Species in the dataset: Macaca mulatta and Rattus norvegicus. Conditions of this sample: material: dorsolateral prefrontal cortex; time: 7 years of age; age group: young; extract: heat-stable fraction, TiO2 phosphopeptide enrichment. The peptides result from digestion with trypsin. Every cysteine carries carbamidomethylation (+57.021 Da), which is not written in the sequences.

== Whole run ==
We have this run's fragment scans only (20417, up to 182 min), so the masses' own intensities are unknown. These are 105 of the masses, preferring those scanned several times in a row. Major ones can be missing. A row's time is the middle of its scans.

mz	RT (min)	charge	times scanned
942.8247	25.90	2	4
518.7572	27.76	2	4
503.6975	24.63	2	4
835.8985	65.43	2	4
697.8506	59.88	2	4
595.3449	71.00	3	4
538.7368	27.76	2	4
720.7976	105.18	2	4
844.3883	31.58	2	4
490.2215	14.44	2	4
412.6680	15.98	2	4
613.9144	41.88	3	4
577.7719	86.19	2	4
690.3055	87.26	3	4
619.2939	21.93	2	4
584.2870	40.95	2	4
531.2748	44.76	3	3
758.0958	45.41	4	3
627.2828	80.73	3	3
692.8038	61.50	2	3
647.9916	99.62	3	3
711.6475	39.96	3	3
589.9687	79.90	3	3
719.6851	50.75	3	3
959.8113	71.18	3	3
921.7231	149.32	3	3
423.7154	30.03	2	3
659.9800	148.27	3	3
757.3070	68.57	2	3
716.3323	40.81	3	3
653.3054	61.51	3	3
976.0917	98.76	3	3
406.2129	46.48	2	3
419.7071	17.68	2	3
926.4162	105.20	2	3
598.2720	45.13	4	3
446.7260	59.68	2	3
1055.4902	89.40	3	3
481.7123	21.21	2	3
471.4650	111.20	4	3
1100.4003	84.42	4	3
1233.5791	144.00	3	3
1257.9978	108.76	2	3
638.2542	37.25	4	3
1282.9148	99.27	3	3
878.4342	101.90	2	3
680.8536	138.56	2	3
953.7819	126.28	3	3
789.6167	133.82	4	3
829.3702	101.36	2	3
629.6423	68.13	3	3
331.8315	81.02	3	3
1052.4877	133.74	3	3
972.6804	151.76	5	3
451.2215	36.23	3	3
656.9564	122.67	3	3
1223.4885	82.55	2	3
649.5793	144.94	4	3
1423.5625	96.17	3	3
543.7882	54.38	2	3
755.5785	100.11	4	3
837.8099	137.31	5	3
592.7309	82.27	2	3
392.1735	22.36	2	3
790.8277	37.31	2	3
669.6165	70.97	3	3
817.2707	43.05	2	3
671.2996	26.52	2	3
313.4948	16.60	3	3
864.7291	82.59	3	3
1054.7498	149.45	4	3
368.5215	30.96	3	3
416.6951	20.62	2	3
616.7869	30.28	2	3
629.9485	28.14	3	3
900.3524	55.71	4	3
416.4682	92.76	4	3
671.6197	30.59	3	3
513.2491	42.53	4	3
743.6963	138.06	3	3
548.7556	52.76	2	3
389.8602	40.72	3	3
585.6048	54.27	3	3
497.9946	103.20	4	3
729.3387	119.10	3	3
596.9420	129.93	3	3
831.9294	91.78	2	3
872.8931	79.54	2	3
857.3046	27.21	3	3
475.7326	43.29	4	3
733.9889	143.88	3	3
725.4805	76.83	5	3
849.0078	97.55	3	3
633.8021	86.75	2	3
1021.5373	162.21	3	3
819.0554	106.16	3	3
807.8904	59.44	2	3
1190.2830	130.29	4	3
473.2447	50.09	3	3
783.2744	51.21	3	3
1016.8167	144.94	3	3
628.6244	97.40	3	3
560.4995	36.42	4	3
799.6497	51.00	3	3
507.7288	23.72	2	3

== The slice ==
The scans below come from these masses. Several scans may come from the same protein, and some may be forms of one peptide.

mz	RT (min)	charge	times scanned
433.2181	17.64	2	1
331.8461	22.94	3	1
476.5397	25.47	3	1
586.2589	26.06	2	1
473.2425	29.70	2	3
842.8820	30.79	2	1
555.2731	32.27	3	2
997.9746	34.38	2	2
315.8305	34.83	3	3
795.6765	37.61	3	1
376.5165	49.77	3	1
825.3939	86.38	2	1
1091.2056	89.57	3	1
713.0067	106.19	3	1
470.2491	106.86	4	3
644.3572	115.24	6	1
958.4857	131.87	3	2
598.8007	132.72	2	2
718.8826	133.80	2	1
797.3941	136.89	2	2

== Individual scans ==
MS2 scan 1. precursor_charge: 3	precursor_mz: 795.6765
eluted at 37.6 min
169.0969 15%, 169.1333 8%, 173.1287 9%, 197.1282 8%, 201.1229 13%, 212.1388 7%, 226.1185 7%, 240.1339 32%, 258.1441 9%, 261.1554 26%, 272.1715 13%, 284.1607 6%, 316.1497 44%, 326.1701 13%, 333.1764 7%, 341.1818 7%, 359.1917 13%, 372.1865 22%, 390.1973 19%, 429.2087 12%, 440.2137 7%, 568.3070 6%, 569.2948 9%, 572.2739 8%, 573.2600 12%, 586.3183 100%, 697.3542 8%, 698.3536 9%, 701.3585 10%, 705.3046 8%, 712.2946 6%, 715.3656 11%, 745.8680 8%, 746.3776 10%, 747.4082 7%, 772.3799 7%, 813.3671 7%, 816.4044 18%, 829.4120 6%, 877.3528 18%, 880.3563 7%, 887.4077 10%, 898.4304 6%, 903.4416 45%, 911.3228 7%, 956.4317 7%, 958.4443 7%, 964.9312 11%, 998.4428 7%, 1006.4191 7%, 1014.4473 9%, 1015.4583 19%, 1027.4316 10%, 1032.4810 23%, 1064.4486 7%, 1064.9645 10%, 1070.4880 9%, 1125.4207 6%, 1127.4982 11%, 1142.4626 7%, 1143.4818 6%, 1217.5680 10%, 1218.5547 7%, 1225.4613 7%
Likeliest peptide: GTVTGERQS[Phospho]GDGQESTEPVENK
Match probability: 99%
Other candidates: none found
Peak annotations: {"169.1333": "int PV-CO", "173.1287": "int TV-CO", "197.1282": "int PV", "201.1229": "int TV", "240.1339": "b3-H2O+", "258.1441": "b3+", "261.1554": "y2+", "326.1701": "int EPV", "341.1818": "b4-H2O+", "359.1917": "b4+", "372.1865": "y3-H2O+", "390.1973": "y3+", "440.2137": "int PVEN", "568.3070": "y5-H2O+", "569.2948": "y5-NH3+", "586.3183": "y5+", "697.3542": "y6-H2O+", "701.3585": "b7+", "715.3656": "y6+", "816.4044": "y7+", "829.4120": "b8+", "898.4304": "b9-H3PO4+", "903.4416": "y8+", "964.9312": "y18-H3PO4++", "1015.4583": "y9-NH3+", "1032.4810": "y9+", "1064.4486": "y19++", "1070.4880": "b11-H3PO4+", "1127.4982": "b12-H3PO4+", "1217.5680": "y11+"}

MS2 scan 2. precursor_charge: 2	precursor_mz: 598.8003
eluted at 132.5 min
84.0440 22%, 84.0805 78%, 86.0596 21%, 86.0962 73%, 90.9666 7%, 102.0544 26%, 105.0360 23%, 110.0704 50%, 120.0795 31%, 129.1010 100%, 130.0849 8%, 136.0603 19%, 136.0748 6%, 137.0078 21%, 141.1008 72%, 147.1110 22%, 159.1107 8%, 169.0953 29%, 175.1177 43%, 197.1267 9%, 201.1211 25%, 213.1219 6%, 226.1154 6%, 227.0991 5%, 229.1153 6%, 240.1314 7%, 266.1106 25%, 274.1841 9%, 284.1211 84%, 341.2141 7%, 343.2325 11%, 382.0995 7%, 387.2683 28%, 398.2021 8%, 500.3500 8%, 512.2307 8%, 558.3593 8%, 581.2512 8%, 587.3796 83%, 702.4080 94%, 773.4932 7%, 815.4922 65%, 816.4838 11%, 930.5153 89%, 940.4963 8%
Likeliest peptide: S[Phospho]VDLDSLIVR
Match probability: 99%
Other candidates: none found
Peak annotations: {"86.0962": "L/I immonium", "169.0953": "b2-H3PO4+", "175.1177": "y1+", "201.1211": "int SL", "229.1153": "int DL", "274.1841": "y2+", "284.1211": "b3-H3PO4+", "382.0995": "b3+", "387.2683": "y3+", "500.3500": "y4+", "512.2307": "b5-H3PO4+", "587.3796": "y5+", "702.4080": "y6+", "815.4922": "y7+", "930.5153": "y8+"}

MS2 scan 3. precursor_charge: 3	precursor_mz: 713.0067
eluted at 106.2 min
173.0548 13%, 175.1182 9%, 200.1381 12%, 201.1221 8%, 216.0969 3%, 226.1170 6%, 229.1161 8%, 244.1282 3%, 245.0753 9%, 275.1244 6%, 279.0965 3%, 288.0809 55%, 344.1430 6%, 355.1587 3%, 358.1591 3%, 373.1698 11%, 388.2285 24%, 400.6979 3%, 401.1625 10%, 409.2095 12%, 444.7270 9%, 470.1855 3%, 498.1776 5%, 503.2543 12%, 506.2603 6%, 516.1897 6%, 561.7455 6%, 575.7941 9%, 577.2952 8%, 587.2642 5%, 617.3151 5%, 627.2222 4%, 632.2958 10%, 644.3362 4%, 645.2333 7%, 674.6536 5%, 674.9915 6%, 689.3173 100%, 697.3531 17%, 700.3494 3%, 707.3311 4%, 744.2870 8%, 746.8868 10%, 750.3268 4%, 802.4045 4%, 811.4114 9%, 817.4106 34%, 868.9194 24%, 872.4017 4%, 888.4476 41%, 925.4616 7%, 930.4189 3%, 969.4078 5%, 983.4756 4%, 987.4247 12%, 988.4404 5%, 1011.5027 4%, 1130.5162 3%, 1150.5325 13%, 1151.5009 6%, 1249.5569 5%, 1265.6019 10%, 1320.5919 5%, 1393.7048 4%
Likeliest peptide: N[Deamidated]GDLDEVKDYVAKGEDVNR
Match probability: 99%
Other candidates: none found
Peak annotations: {"173.0548": "b2+", "175.1182": "y1+", "200.1381": "int AK", "201.1221": "int DL-CO", "229.1161": "int DL", "244.1282": "int KD", "245.0753": "int DE", "279.0965": "int DY", "288.0809": "b3+", "344.1430": "int DLD", "358.1591": "int LDE", "373.1698": "a4+", "388.2285": "y3+", "400.6979": "y7-NH3++", "401.1625": "b4+", "409.2095": "y7++", "444.7270": "y8++", "498.1776": "b5-H2O+", "503.2543": "y4+", "506.2603": "int VKDY", "516.1897": "b5+", "575.7941": "y10++", "617.3151": "y16+++", "627.2222": "b6-H2O+", "632.2958": "y5+", "645.2333": "b6+", "689.3173": "y6+", "697.3531": "y12++", "707.3311": "precursor-NH3+++", "746.8868": "y13++", "802.4045": "y14-H2O++", "811.4114": "y14++", "817.4106": "y7+", "868.9194": "y15++", "872.4017": "b8+", "888.4476": "y8+", "925.4616": "y16++", "969.4078": "b9-H2O+", "987.4247": "b9+", "1249.5569": "b11+", "1265.6019": "y11+", "1320.5919": "b12+", "1393.7048": "y12+"}

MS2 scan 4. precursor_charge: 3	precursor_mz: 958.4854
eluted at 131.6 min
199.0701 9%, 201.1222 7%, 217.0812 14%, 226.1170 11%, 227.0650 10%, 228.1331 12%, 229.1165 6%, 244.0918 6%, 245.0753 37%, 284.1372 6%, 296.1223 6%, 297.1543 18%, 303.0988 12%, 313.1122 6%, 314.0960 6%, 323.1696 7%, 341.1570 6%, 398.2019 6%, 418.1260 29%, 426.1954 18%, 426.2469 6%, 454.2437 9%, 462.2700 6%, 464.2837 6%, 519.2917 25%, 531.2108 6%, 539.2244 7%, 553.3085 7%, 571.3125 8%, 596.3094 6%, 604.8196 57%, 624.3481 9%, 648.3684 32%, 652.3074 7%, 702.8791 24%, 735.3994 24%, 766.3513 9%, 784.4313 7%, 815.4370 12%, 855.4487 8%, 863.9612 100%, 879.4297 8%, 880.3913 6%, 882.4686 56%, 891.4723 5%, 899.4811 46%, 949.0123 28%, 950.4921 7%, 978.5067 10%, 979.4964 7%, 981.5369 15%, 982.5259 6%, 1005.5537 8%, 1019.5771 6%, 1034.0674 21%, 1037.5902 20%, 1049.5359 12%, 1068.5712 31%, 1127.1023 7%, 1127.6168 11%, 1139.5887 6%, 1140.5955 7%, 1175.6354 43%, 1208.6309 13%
Likeliest peptide: LNS[Phospho]EPWGLVAPPQPVPPTEGRPGIER
Match probability: 99%
Other candidates: none found
Peak annotations: {"226.1170": "int PQ", "228.1331": "b2+", "284.1372": "int PW", "297.1543": "b3-H3PO4+", "323.1696": "int PPQ", "341.1570": "int PWG", "426.1954": "b4-H3PO4+", "454.2437": "int PWGL", "519.2917": "int PPQPV", "553.3085": "y5-H2O+", "571.3125": "y5+", "596.3094": "y11-NH3++", "604.8196": "y11++", "624.3481": "int PWGLVA", "702.8791": "y13++", "766.3513": "b7-H3PO4+", "784.4313": "y7+", "815.4370": "y15++", "855.4487": "y16-NH3++", "863.9612": "y16++", "879.4297": "b8-H3PO4+", "899.4811": "y17++", "949.0123": "y18++", "978.5067": "b9-H3PO4+", "1005.5537": "y19++", "1034.0674": "y20++", "1049.5359": "b10-H3PO4+", "1127.1023": "y21++", "1175.6354": "y22++", "1208.6309": "y11+"}

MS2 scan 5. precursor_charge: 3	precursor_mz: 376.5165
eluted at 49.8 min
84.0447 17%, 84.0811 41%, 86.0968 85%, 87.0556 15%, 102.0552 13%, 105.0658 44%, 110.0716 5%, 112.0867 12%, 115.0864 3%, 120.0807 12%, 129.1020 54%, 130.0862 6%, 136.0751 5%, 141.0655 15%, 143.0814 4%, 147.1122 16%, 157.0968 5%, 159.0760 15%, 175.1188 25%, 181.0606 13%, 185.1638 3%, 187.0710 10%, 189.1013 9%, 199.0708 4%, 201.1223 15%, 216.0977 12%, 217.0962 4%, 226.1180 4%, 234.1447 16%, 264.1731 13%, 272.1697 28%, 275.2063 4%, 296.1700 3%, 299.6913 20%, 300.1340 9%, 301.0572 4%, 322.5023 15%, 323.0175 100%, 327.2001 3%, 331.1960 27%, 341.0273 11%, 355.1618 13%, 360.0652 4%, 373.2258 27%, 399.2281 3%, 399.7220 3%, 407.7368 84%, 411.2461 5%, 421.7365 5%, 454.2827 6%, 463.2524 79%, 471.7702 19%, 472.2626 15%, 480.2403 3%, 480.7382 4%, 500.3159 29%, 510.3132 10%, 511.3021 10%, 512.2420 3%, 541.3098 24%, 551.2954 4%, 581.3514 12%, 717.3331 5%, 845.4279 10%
Likeliest peptide: SQS[Phospho]FAVRPR
Match probability: 99%
Other candidates: none found
Peak annotations: {"84.0447": "Q-NH3 immonium", "112.0867": "R-NH3 immonium", "120.0807": "F immonium", "175.1188": "y1+", "199.0708": "b2-NH3+", "216.0977": "b2+", "264.1731": "y4++", "272.1697": "y2+", "299.6913": "y5++", "373.2258": "y6++", "407.7368": "y7-H3PO4++", "411.2461": "y3-NH3+", "471.7702": "y8-H3PO4++", "510.3132": "y4-NH3+", "512.2420": "y8-NH3++", "581.3514": "y5-NH3+"}

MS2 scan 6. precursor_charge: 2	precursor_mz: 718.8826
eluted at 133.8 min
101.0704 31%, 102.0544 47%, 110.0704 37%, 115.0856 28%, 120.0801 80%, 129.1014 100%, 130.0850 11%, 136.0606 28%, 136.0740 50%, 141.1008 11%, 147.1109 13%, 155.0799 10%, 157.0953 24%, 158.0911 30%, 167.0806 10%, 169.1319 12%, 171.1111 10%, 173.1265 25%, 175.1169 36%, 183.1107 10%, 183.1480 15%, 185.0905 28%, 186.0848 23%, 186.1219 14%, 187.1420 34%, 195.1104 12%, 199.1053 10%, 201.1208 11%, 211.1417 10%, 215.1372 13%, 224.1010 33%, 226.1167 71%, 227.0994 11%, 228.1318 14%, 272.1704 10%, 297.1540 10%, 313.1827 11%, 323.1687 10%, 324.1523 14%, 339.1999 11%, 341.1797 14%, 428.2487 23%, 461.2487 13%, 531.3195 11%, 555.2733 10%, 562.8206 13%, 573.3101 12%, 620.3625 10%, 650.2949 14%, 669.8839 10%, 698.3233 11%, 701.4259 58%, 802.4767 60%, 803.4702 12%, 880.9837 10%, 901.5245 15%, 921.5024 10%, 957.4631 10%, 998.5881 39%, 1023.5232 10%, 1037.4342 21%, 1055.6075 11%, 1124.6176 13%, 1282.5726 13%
Likeliest peptide: TLS[Phospho]GPVTGLLATAR
Match probability: 99%
Other candidates: none found
Peak annotations: {"158.0911": "y1-NH3+", "175.1169": "y1+", "187.1420": "a2+", "215.1372": "b2+", "341.1797": "b4-H3PO4+", "531.3195": "y5+", "562.8206": "y12-H3PO4++", "669.8839": "precursor-H3PO4++", "701.4259": "y7+", "802.4767": "y8+", "998.5881": "y10+", "1055.6075": "y11+", "1124.6176": "y12-H3PO4+"}

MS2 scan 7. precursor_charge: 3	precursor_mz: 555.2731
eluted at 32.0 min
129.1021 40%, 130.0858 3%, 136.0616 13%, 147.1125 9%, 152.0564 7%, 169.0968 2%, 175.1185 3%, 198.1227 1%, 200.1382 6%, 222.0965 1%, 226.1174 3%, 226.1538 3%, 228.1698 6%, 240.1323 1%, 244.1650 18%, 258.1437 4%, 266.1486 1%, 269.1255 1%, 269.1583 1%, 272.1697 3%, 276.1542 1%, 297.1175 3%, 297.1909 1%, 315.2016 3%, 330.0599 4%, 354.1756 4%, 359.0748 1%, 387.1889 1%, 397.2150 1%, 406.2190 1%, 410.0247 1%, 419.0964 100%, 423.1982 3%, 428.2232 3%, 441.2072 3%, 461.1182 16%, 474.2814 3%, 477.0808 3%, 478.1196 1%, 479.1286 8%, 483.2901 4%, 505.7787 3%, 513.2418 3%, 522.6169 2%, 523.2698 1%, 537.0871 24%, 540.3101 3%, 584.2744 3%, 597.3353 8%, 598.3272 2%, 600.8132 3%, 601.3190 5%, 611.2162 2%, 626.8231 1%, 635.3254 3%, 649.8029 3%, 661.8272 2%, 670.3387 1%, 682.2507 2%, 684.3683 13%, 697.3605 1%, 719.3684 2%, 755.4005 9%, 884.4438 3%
Likeliest peptide: KVS[Phospho]KQEEASGGPAAPK
Match probability: 99%
Other candidates: none found
Peak annotations: {"129.1021": "y1-H2O+", "130.0858": "y1-NH3+", "147.1125": "y1+", "226.1174": "int GPA", "226.1538": "y2-H2O+", "228.1698": "b2+", "240.1323": "int PAA", "244.1650": "y2+", "297.1909": "b3-H3PO4+", "315.2016": "y3+", "406.2190": "b7-H3PO4++", "483.2901": "y5+", "522.6169": "precursor-H3PO4+++", "523.2698": "b4+", "540.3101": "y6+", "597.3353": "y7+", "635.3254": "y13++", "661.8272": "b14-H3PO4++", "684.3683": "y8+", "719.3684": "y15-H3PO4++", "755.4005": "y9+", "884.4438": "y10+"}

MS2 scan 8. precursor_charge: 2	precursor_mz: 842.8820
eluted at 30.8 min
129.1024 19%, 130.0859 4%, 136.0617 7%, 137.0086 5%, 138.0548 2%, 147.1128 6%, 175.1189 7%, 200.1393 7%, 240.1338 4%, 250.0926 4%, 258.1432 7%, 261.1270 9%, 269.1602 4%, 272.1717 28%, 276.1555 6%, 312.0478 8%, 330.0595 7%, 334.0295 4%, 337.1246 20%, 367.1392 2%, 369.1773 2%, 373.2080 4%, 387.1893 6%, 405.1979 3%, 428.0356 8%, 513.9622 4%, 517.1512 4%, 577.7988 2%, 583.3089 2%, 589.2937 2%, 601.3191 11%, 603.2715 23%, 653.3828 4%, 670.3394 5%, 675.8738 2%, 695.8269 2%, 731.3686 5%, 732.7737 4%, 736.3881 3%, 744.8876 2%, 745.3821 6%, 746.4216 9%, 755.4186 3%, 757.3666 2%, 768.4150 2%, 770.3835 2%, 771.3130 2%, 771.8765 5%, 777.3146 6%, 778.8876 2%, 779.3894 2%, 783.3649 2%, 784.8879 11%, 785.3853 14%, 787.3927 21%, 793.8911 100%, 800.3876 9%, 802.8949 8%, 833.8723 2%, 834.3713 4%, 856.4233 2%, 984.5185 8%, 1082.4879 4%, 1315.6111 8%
Likeliest peptide: TRETDKS[Phospho]PTSTEPR
Match probability: 90%
Other candidates: none found
Peak annotations: {"175.1189": "y1+", "272.1717": "y2+", "387.1893": "int PTST", "589.2937": "y5+", "603.2715": "b5+", "731.3686": "b6+", "787.3927": "y7+", "793.8911": "precursor-H3PO4++", "800.3876": "b7-H3PO4+", "833.8723": "precursor-H2O++", "834.3713": "precursor-NH3++", "856.4233": "y8-H3PO4+", "984.5185": "y9-H3PO4+", "1082.4879": "y9+", "1315.6111": "b12-H3PO4+"}

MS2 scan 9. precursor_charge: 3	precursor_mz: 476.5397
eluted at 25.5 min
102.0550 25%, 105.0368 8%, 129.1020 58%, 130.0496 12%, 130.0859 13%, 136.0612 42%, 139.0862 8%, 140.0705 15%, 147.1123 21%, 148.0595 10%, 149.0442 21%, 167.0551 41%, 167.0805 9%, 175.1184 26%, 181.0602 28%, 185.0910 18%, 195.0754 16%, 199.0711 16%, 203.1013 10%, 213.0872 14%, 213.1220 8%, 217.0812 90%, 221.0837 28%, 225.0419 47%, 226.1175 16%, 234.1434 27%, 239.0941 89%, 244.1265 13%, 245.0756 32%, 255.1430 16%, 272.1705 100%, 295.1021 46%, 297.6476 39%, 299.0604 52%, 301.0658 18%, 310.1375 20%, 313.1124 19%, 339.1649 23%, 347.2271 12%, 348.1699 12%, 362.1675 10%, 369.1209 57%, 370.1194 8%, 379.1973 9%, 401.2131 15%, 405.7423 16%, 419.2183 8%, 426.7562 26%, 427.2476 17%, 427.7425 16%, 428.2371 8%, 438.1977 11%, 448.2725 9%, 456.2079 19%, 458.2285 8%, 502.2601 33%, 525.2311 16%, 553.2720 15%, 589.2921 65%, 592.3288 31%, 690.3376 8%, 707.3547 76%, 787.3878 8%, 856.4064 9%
Compared with scan 8, this peptide measures about 257.15 Da lighter. Recurring here: scan 8's y1+, y2+, y5+ and y7+.
Likeliest peptide: ETDKS[Phospho]PTSTEPR
Match probability: 85%
Other candidates: ET[Phospho]DKSPTSTEPR, 15%
The site of the modification is ambiguous.
Peak annotations, assuming the first: {"102.0550": "a1+", "175.1184": "y1+", "203.1013": "a2+", "213.0872": "b2-H2O+", "255.1430": "y2-NH3+", "272.1705": "y2+", "401.2131": "y3+", "456.2079": "b4-H2O+", "502.2601": "y4+", "589.2921": "y5+", "690.3376": "y6+", "787.3878": "y7+", "856.4064": "y8-H3PO4+"}

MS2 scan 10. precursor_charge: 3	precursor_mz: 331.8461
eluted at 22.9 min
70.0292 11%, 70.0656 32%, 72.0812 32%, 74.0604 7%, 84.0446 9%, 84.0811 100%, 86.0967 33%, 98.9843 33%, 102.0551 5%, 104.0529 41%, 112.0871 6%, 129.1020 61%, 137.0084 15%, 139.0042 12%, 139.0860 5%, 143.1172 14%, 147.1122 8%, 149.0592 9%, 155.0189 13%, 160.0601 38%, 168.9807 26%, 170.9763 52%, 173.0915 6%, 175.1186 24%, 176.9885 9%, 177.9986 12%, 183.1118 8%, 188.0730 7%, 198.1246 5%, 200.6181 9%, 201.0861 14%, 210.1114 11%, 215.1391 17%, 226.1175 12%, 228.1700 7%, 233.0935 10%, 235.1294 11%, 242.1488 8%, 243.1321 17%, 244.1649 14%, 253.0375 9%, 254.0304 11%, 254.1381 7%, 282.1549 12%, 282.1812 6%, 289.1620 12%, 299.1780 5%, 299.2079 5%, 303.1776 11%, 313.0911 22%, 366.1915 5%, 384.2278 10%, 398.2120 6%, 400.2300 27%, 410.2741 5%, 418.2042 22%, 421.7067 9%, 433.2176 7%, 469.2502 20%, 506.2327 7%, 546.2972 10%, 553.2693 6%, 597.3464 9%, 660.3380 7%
Likeliest peptide: KAVKS[Phospho]PQR
Match probability: 99%
Other candidates: none found
Peak annotations: {"70.0656": "P immonium", "72.0812": "V immonium", "84.0446": "Q-NH3 immonium", "84.0811": "K-NH3 immonium", "112.0871": "R-NH3 immonium", "175.1186": "y1+", "183.1118": "b2-NH3+", "200.6181": "y3++", "235.1294": "y4-H3PO4++", "282.1812": "b3-NH3+", "299.1780": "y5-H3PO4++", "299.2079": "b3+", "303.1776": "y2+", "384.2278": "y7-H3PO4++", "400.2300": "y3+", "410.2741": "b4-NH3+", "433.2176": "y7++", "469.2502": "y4-H3PO4+", "597.3464": "y5-H3PO4+"}

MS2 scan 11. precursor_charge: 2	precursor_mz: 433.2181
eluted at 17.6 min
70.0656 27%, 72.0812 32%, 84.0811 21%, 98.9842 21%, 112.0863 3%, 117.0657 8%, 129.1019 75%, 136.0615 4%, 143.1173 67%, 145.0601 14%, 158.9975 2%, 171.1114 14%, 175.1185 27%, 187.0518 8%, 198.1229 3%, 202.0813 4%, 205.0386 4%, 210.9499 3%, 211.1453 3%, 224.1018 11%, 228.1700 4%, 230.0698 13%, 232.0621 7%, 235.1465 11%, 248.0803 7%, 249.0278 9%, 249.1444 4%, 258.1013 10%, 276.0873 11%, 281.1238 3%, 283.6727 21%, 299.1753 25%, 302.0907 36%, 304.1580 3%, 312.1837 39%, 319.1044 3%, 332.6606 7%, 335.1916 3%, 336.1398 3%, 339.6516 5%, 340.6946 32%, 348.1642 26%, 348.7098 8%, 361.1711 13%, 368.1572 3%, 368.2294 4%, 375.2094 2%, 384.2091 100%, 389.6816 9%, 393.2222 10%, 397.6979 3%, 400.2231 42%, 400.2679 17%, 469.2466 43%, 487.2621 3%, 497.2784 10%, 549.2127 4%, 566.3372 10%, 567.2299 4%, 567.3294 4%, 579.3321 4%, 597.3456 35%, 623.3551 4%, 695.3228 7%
Compared with scan 10, this peptide measures about 128.09 Da lighter. Recurring here: that scan's y1+ and y3+. Shifted by that mass: scan 10's b3+ to 171.1114 (b2+ here).
Likeliest peptide: AVKS[Phospho]PQR
Match probability: 98%
Other candidates: none found
Peak annotations: {"70.0656": "P immonium", "72.0812": "V immonium", "84.0811": "K-NH3 immonium", "112.0863": "R-NH3 immonium", "143.1173": "a2+", "171.1114": "b2+", "175.1185": "y1+", "299.1753": "y5-H3PO4++", "339.6516": "y5-NH3++", "348.1642": "y5++", "348.7098": "y6-H3PO4++", "368.2294": "b4-H3PO4+", "397.6979": "y6++", "400.2231": "y3+", "469.2466": "y4-H3PO4+", "549.2127": "y4-H2O+", "567.2299": "y4+", "597.3456": "y5-H3PO4+", "695.3228": "y5+"}

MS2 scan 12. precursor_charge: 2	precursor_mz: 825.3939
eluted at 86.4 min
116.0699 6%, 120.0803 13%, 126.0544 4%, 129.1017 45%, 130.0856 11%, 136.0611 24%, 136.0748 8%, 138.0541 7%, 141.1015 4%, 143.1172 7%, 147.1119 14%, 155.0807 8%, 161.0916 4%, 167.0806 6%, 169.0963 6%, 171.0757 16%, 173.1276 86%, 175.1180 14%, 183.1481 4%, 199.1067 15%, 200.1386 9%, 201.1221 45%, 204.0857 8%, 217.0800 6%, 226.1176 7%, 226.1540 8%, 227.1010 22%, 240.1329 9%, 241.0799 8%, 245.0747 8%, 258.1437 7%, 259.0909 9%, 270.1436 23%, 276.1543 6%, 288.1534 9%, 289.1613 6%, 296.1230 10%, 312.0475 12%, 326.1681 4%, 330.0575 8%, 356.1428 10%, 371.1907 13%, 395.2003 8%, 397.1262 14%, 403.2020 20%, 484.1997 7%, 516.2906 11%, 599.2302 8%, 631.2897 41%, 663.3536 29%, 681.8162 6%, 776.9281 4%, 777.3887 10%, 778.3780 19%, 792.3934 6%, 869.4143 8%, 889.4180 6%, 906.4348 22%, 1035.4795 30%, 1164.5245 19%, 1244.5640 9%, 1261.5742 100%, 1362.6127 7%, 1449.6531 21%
Likeliest peptide: SISTPEEQDFINNR
Match probability: 99%
Other candidates: none found
Peak annotations: {"120.0803": "F immonium", "173.1276": "a2+", "175.1180": "y1+", "199.1067": "int TP", "201.1221": "b2+", "227.1010": "int PE", "241.0799": "int EE-H2O", "259.0909": "int EE", "270.1436": "b3-H2O+", "288.1534": "b3+", "289.1613": "y2+", "356.1428": "int PEE", "371.1907": "b4-H2O+", "403.2020": "y3+", "484.1997": "int PEEQ", "516.2906": "y4+", "599.2302": "int PEEQD", "631.2897": "y10++", "663.3536": "y5+", "681.8162": "y11++", "778.3780": "y6+", "889.4180": "y7-NH3+", "906.4348": "y7+", "1035.4795": "y8+", "1164.5245": "y9+", "1261.5742": "y10+", "1362.6127": "y11+", "1449.6531": "y12+"}

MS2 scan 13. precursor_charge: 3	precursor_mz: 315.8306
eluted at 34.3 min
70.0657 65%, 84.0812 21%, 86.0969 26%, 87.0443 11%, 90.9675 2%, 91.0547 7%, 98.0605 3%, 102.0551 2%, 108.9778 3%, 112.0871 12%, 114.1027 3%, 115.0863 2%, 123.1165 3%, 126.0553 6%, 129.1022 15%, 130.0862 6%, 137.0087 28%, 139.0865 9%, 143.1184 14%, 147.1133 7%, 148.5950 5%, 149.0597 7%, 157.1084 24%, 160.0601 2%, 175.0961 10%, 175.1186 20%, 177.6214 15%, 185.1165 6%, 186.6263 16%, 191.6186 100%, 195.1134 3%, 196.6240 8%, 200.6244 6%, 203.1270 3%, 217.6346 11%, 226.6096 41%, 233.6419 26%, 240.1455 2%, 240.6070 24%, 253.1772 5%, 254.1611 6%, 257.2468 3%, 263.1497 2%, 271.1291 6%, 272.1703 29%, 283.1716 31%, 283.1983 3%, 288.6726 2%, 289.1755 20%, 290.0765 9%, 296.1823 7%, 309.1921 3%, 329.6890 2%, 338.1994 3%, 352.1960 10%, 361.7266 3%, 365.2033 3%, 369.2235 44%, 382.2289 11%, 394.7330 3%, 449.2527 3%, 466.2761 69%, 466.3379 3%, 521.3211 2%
Likeliest peptide: RRS[Phospho]PPPR
Match probability: 99%
Other candidates: none found
Peak annotations: {"70.0657": "P immonium", "112.0871": "R-NH3 immonium", "148.5950": "b2-NH3++", "157.1084": "b2++", "175.1186": "y1+", "185.1165": "y3++", "191.6186": "b3-H3PO4++", "195.1134": "int PP", "233.6419": "y4++", "240.1455": "b4-H3PO4++", "240.6070": "b3++", "254.1611": "y2-H2O+", "272.1703": "y2+", "283.1716": "precursor-H3PO4+++", "288.6726": "b5-H3PO4++", "296.1823": "b2-NH3+", "352.1960": "y3-NH3+", "369.2235": "y3+", "382.2289": "b3-H3PO4+", "449.2527": "y4-NH3+", "466.2761": "y4+"}

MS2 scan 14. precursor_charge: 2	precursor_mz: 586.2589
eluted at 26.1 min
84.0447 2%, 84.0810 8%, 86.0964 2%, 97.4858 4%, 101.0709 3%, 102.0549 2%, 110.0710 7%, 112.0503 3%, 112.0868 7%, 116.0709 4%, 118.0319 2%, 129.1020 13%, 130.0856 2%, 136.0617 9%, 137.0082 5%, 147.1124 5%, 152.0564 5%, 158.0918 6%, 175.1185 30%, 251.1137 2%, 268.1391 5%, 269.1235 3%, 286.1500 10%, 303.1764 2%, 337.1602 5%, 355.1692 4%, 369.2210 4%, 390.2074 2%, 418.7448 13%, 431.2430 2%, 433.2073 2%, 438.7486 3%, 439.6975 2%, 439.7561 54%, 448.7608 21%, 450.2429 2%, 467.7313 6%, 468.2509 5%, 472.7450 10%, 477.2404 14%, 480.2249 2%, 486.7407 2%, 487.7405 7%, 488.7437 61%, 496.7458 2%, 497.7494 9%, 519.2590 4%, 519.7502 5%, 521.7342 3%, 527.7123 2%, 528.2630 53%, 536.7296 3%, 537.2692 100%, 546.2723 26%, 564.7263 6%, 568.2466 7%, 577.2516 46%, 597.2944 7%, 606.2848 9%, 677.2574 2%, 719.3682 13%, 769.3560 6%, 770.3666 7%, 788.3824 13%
Likeliest peptide: ERS[Phospho]LESSQR
Match probability: 99%
Other candidates: none found
Peak annotations: {"84.0447": "E-H2O immonium", "86.0964": "L/I immonium", "101.0709": "Q immonium", "102.0549": "a1+", "112.0868": "R-NH3 immonium", "158.0918": "y1-NH3+", "175.1185": "y1+", "268.1391": "b2-H2O+", "269.1235": "b2-NH3+", "286.1500": "b2+", "303.1764": "y2+", "355.1692": "b3-H3PO4+", "390.2074": "y3+", "468.2509": "b4-H3PO4+", "472.7450": "y8-H3PO4++", "477.2404": "y4+", "521.7342": "y8++", "537.2692": "precursor-H3PO4++", "577.2516": "precursor-H2O++", "597.2944": "b5-H3PO4+", "606.2848": "y5+", "677.2574": "b5-H2O+", "719.3682": "y6+", "788.3824": "y7-H3PO4+"}

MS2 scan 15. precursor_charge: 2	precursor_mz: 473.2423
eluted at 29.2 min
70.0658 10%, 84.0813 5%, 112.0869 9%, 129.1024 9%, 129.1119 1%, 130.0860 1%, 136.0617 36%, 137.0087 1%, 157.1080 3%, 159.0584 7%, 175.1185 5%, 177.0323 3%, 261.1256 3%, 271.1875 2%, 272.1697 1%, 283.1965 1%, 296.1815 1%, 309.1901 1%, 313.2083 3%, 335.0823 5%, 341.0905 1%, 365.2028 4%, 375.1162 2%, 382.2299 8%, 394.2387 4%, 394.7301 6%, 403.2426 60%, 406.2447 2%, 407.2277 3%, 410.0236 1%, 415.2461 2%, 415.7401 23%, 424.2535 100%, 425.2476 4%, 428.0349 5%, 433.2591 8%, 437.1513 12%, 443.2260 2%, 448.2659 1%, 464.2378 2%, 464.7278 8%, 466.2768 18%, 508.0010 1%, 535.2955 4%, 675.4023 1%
The same neutral mass as scan 13, in a different charge state, but 5 min earlier. Shared peaks include that scan's y1+, y2+ and y4+.
Likeliest peptide: RRS[Phospho]PPPR
Match probability: 99%
Other candidates: none found
Peak annotations: {"70.0658": "P immonium", "112.0869": "R-NH3 immonium", "129.1119": "a1+", "157.1080": "y1-H2O+", "175.1185": "y1+", "272.1697": "y2+", "296.1815": "b2-NH3+", "313.2083": "b2+", "382.2299": "b3-H3PO4+", "424.2535": "precursor-H3PO4++", "448.2659": "y4-H2O+", "464.2378": "precursor-H2O++", "464.7278": "precursor-NH3++", "466.2768": "y4+", "535.2955": "y5-H3PO4+"}

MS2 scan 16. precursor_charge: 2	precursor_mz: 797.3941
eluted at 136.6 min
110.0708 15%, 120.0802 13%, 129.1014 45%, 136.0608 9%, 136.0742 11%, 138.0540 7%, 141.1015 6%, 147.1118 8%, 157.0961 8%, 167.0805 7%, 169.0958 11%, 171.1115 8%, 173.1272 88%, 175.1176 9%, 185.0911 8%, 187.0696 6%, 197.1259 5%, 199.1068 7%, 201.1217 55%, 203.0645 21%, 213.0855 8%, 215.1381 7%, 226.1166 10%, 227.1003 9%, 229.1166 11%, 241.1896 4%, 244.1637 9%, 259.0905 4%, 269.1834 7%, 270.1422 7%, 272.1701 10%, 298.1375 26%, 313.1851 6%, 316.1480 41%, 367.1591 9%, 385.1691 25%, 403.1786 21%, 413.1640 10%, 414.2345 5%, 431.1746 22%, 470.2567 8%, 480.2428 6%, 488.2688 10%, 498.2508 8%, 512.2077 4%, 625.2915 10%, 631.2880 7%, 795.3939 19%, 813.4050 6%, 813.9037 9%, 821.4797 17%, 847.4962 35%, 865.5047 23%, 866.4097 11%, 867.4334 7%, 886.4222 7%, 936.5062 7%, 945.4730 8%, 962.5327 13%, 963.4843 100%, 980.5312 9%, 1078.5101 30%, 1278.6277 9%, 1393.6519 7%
Likeliest peptide: SLDSLDPAGLLTS[Phospho]PK
Match probability: 95%
Other candidates: none found
Peak annotations: {"129.1014": "y1-H2O+", "141.1015": "int PA-CO", "147.1118": "y1+", "169.0958": "int PA", "171.1115": "int GL", "173.1272": "a2+", "185.0911": "int DP-CO", "197.1259": "int LT-H2O", "201.1217": "b2+", "203.0645": "int DS", "213.0855": "int DP", "215.1381": "int LT", "226.1166": "int PAG", "229.1166": "int LD", "244.1637": "y2+", "298.1375": "b3-H2O+", "313.1851": "y3-H3PO4+", "316.1480": "b3+", "385.1691": "b4-H2O+", "403.1786": "b4+", "414.2345": "y4-H3PO4+", "431.1746": "int DSLD", "498.2508": "b5-H2O+", "512.2077": "y4+", "625.2915": "y5+", "631.2880": "b6+", "795.3939": "y7+", "865.5047": "y9-H3PO4+", "945.4730": "y9-H2O+", "963.4843": "y9+", "980.5312": "y10-H3PO4+", "1078.5101": "y10+", "1278.6277": "y12+", "1393.6519": "y13+"}

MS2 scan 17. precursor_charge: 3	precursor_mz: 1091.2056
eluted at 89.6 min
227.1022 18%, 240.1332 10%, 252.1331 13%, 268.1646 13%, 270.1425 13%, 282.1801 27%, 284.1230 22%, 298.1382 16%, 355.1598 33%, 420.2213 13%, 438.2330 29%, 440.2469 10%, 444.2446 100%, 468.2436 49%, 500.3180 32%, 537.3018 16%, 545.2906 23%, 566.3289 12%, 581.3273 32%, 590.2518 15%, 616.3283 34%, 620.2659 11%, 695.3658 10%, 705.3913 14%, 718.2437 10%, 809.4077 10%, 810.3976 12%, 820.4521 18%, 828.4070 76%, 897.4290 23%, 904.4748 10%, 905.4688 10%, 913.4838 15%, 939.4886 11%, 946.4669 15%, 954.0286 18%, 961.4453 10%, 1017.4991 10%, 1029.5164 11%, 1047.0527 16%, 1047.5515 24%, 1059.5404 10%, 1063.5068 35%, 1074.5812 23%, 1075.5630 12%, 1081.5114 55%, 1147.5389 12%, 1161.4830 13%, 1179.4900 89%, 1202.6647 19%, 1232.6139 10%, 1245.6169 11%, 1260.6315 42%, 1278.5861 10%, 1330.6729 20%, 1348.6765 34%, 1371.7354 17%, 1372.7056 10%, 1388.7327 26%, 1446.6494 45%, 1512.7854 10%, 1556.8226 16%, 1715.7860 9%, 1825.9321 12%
Likeliest peptide: ADPALLNNHSNLKPAPTAPAVPSS[Phospho]PDATPEAK
Match probability: 98%
Other candidates: none found
Peak annotations: {"227.1022": "int PE", "240.1332": "int APA", "252.1331": "int APT-H2O", "268.1646": "int PAV", "270.1425": "int APT", "282.1801": "int PAL", "284.1230": "b3+", "298.1382": "int PEA", "355.1598": "b4+", "438.2330": "int PAPTA", "440.2469": "a5+", "444.2446": "y4+", "468.2436": "b5+", "537.3018": "int PTAPAV", "545.2906": "y5+", "581.3273": "b6+", "590.2518": "y11++", "616.3283": "y6+", "695.3658": "b7+", "809.4077": "b8+", "810.3976": "y8-H2O+", "828.4070": "y8+", "897.4290": "y9-H3PO4+", "904.4748": "b18-H2O++", "913.4838": "b18++", "946.4669": "b9+", "1047.0527": "b21++", "1047.5515": "b21++ 13C", "1081.5114": "y11-H3PO4+", "1147.5389": "b11+", "1161.4830": "y11-H2O+", "1179.4900": "y11+", "1260.6315": "b12+", "1348.6765": "y14-H3PO4+", "1388.7327": "b13+", "1446.6494": "y14+", "1556.8226": "b15+", "1715.7860": "y17+", "1825.9321": "b18+"}

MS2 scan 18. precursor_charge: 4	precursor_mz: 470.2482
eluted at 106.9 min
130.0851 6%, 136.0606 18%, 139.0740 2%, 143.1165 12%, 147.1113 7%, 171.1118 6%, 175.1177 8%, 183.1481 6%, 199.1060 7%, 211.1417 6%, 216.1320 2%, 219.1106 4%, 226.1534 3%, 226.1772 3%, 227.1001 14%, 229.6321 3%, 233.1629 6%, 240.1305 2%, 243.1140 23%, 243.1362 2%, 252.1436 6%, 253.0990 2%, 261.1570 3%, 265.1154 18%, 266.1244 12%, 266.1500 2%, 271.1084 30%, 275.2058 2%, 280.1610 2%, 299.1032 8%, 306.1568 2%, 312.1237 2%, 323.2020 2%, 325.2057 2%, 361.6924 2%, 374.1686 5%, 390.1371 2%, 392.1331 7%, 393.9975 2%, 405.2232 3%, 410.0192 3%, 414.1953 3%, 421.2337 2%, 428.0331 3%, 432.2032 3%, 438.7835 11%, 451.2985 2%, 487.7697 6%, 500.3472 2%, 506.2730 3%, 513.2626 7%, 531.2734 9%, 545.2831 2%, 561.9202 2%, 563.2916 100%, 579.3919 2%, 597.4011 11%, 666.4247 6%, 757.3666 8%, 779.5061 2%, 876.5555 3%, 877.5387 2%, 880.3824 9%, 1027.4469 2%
Likeliest peptide: unidentified

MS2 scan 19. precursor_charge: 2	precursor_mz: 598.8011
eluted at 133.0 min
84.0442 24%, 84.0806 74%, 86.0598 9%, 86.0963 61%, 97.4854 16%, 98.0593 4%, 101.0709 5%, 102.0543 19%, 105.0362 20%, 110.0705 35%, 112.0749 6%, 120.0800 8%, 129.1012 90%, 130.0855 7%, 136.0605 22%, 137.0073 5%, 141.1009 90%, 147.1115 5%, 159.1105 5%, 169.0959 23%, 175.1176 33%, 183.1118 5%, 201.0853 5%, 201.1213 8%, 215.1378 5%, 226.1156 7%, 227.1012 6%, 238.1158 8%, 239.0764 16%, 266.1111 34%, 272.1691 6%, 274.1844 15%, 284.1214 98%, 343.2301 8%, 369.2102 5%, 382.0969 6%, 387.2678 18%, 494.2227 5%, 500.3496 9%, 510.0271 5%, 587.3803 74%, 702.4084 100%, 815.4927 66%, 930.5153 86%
The same precursor as scan 2. Recurring here: scan 2's y1+, y2+, y3+, y4+, y5+, y6+, y7+ and y8+.
Likeliest peptide: S[Phospho]VDLDSLIVR
Match probability: 99%
Other candidates: none found
Peak annotations: {"86.0963": "L/I immonium", "169.0959": "b2-H3PO4+", "175.1176": "y1+", "183.1118": "int SL-H2O", "201.1213": "int SL", "239.0764": "a2+", "274.1844": "y2+", "284.1214": "b3-H3PO4+", "382.0969": "b3+", "387.2678": "y3+", "500.3496": "y4+", "587.3803": "y5+", "702.4084": "y6+", "815.4927": "y7+", "930.5153": "y8+"}

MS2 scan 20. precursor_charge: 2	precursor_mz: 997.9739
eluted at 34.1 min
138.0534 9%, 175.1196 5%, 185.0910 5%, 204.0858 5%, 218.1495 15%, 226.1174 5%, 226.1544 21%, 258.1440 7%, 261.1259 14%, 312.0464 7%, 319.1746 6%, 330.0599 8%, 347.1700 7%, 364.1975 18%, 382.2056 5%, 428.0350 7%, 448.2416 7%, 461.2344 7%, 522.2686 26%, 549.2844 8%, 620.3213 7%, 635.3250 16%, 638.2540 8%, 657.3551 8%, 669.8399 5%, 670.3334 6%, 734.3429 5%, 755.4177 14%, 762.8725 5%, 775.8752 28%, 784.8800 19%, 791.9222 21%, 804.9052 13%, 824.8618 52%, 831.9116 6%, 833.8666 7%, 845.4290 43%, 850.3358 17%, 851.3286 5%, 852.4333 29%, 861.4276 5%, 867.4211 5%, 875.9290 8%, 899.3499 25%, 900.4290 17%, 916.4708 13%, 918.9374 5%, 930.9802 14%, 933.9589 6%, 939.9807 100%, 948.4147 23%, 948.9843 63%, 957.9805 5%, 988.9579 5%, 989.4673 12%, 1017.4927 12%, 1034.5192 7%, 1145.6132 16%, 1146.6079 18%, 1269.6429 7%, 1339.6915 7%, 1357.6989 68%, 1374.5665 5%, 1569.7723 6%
Likeliest peptide: SASS[Phospho]PKPDTKAPQATTEAK
Match probability: 70%
Other candidates: S[Phospho]ASSPKPDTKAPQATTEAK, 15%; SAS[Phospho]SPKPDTKAPQATTEAK, 10%
The site of the modification is ambiguous.
Peak annotations, assuming the first: {"218.1495": "y2+", "448.2416": "y4+", "549.2844": "y5+", "620.3213": "y6+", "638.2540": "b6+", "670.3334": "y13-H2O++", "791.9222": "y15++", "845.4290": "y8+", "850.3358": "b8+", "875.9290": "b18-H3PO4++", "916.4708": "y9+", "918.9374": "y17++", "948.9843": "precursor-H3PO4++", "988.9579": "precursor-H2O++", "989.4673": "precursor-NH3++", "1145.6132": "y11+", "1146.6079": "y11+ 13C", "1339.6915": "y13-H2O+", "1357.6989": "y13+"}

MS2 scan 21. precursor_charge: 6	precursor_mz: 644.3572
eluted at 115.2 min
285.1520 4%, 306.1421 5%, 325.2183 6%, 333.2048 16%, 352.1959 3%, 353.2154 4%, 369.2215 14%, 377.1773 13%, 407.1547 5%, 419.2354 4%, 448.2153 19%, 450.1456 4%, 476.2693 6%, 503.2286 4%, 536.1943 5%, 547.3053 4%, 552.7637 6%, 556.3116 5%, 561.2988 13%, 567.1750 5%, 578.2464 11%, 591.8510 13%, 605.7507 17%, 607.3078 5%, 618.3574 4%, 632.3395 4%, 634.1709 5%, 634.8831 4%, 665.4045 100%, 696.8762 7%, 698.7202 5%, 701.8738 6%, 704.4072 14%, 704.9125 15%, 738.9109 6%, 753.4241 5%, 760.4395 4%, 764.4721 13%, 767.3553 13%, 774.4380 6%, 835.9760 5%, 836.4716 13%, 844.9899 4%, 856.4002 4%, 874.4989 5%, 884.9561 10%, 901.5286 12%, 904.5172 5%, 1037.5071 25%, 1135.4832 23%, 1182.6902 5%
Likeliest peptide: QPPAALAKPPGTPPSLGTSPVKPPS[Phospho]PGAPALHVPAKPPR
Match probability: 55%
Other candidates: QPPAALAKPPGT[Phospho]PPSLGTSPVKPPSPGAPALHVPAKPPR, 5%
The site of the modification is ambiguous.
Peak annotations, assuming the first: {"306.1421": "b3-NH3+", "325.2183": "int PVK", "333.2048": "y6++", "352.1959": "y3-NH3+", "353.2154": "int PAAL", "369.2215": "y3+", "377.1773": "b4-NH3+", "419.2354": "int PALH", "448.2153": "b5-NH3+", "556.3116": "b12-H2O++", "561.2988": "b6-NH3+", "591.8510": "y11++", "632.3395": "b7-NH3+", "665.4045": "y6+", "696.8762": "b15-H2O++", "704.4072": "y14++", "704.9125": "y14++ 13C", "738.9109": "y15-H3PO4++", "753.4241": "b16-H2O++", "760.4395": "b8-NH3+", "764.4721": "y7+", "835.9760": "y17-H3PO4++", "874.4989": "b9+", "884.9561": "y17++", "901.5286": "y8+", "1182.6902": "y11+"}

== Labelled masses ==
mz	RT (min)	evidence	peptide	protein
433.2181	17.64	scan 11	AVKS[Phospho]PQR	CCSAP
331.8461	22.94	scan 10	KAVKS[Phospho]PQR	CCSAP
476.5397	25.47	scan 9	ETDKS[Phospho]PTSTEPR (site uncertain)	CCSAP
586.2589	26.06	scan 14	ERS[Phospho]LESSQR	Dlgap1
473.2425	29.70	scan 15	RRS[Phospho]PPPR	RRM domain-containing protein (A0A5F7ZPQ2)
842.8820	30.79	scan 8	TRETDKS[Phospho]PTSTEPR	CCSAP
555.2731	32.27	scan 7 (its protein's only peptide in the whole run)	KVS[Phospho]KQEEASGGPAAPK	VASP (rests on one peptide)
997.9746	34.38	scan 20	SASS[Phospho]PKPDTKAPQATTEAK (site uncertain)	BM88 antigen (A0A8J8Y4J7)
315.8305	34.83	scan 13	RRS[Phospho]PPPR	RRM domain-containing protein (A0A5F7ZPQ2)
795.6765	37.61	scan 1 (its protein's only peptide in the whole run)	GTVTGERQS[Phospho]GDGQESTEPVENK	Casc3 (rests on one peptide)
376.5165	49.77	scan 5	SQS[Phospho]FAVRPR	CASKIN1
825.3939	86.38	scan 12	SISTPEEQDFINNR	BCAN
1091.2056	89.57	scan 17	ADPALLNNHSNLKPAPTAPAVPSS[Phospho]PDATPEAK	BM88 antigen (A0A8J8Y4J7)
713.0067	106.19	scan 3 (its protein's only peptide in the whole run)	N[Deamidated]GDLDEVKDYVAKGEDVNR	MTPN (rests on one peptide)
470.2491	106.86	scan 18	unknown	-
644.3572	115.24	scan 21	QPPAALAKPPGTPPSLGTSPVKPPS[Phospho]PGAPALHVPAKPPR (uncertain)	CASKIN1, if the peptide is right
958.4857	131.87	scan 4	LNS[Phospho]EPWGLVAPPQPVPPTEGRPGIER	ANKRD34A
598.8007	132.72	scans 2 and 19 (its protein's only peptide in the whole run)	S[Phospho]VDLDSLIVR	CD2AP (rests on one peptide)
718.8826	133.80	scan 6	TLS[Phospho]GPVTGLLATAR	CASKIN1
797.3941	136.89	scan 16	SLDSLDPAGLLTS[Phospho]PK	Dlgap1

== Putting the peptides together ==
- Scans 5 and 6: 2 peptides of Caskin-1 (CASKIN1, F6QHA2). These scans cover residues 933-941 and 1065-1078 of its 1428 residues. Scan 21 may belong here too.
- Scans 8, 9, 10 and 11: 4 peptides of Centriole, cilia and spindle associated protein (CCSAP, F6SB46). These scans cover residues 139-152 and 165-172 of its 285 residues.
- Scans 14 and 16: 2 peptides of Disks large-associated protein 1 (Dlgap1, P97836, Rattus norvegicus). These scans cover residues 425-439 and 945-953 of its 992 residues.
- Scans 17 and 20: 2 peptides of BM88 antigen (EGK_05829, A0A8J8Y4J7). These scans cover residues 7-25 and 67-98 of its 152 residues.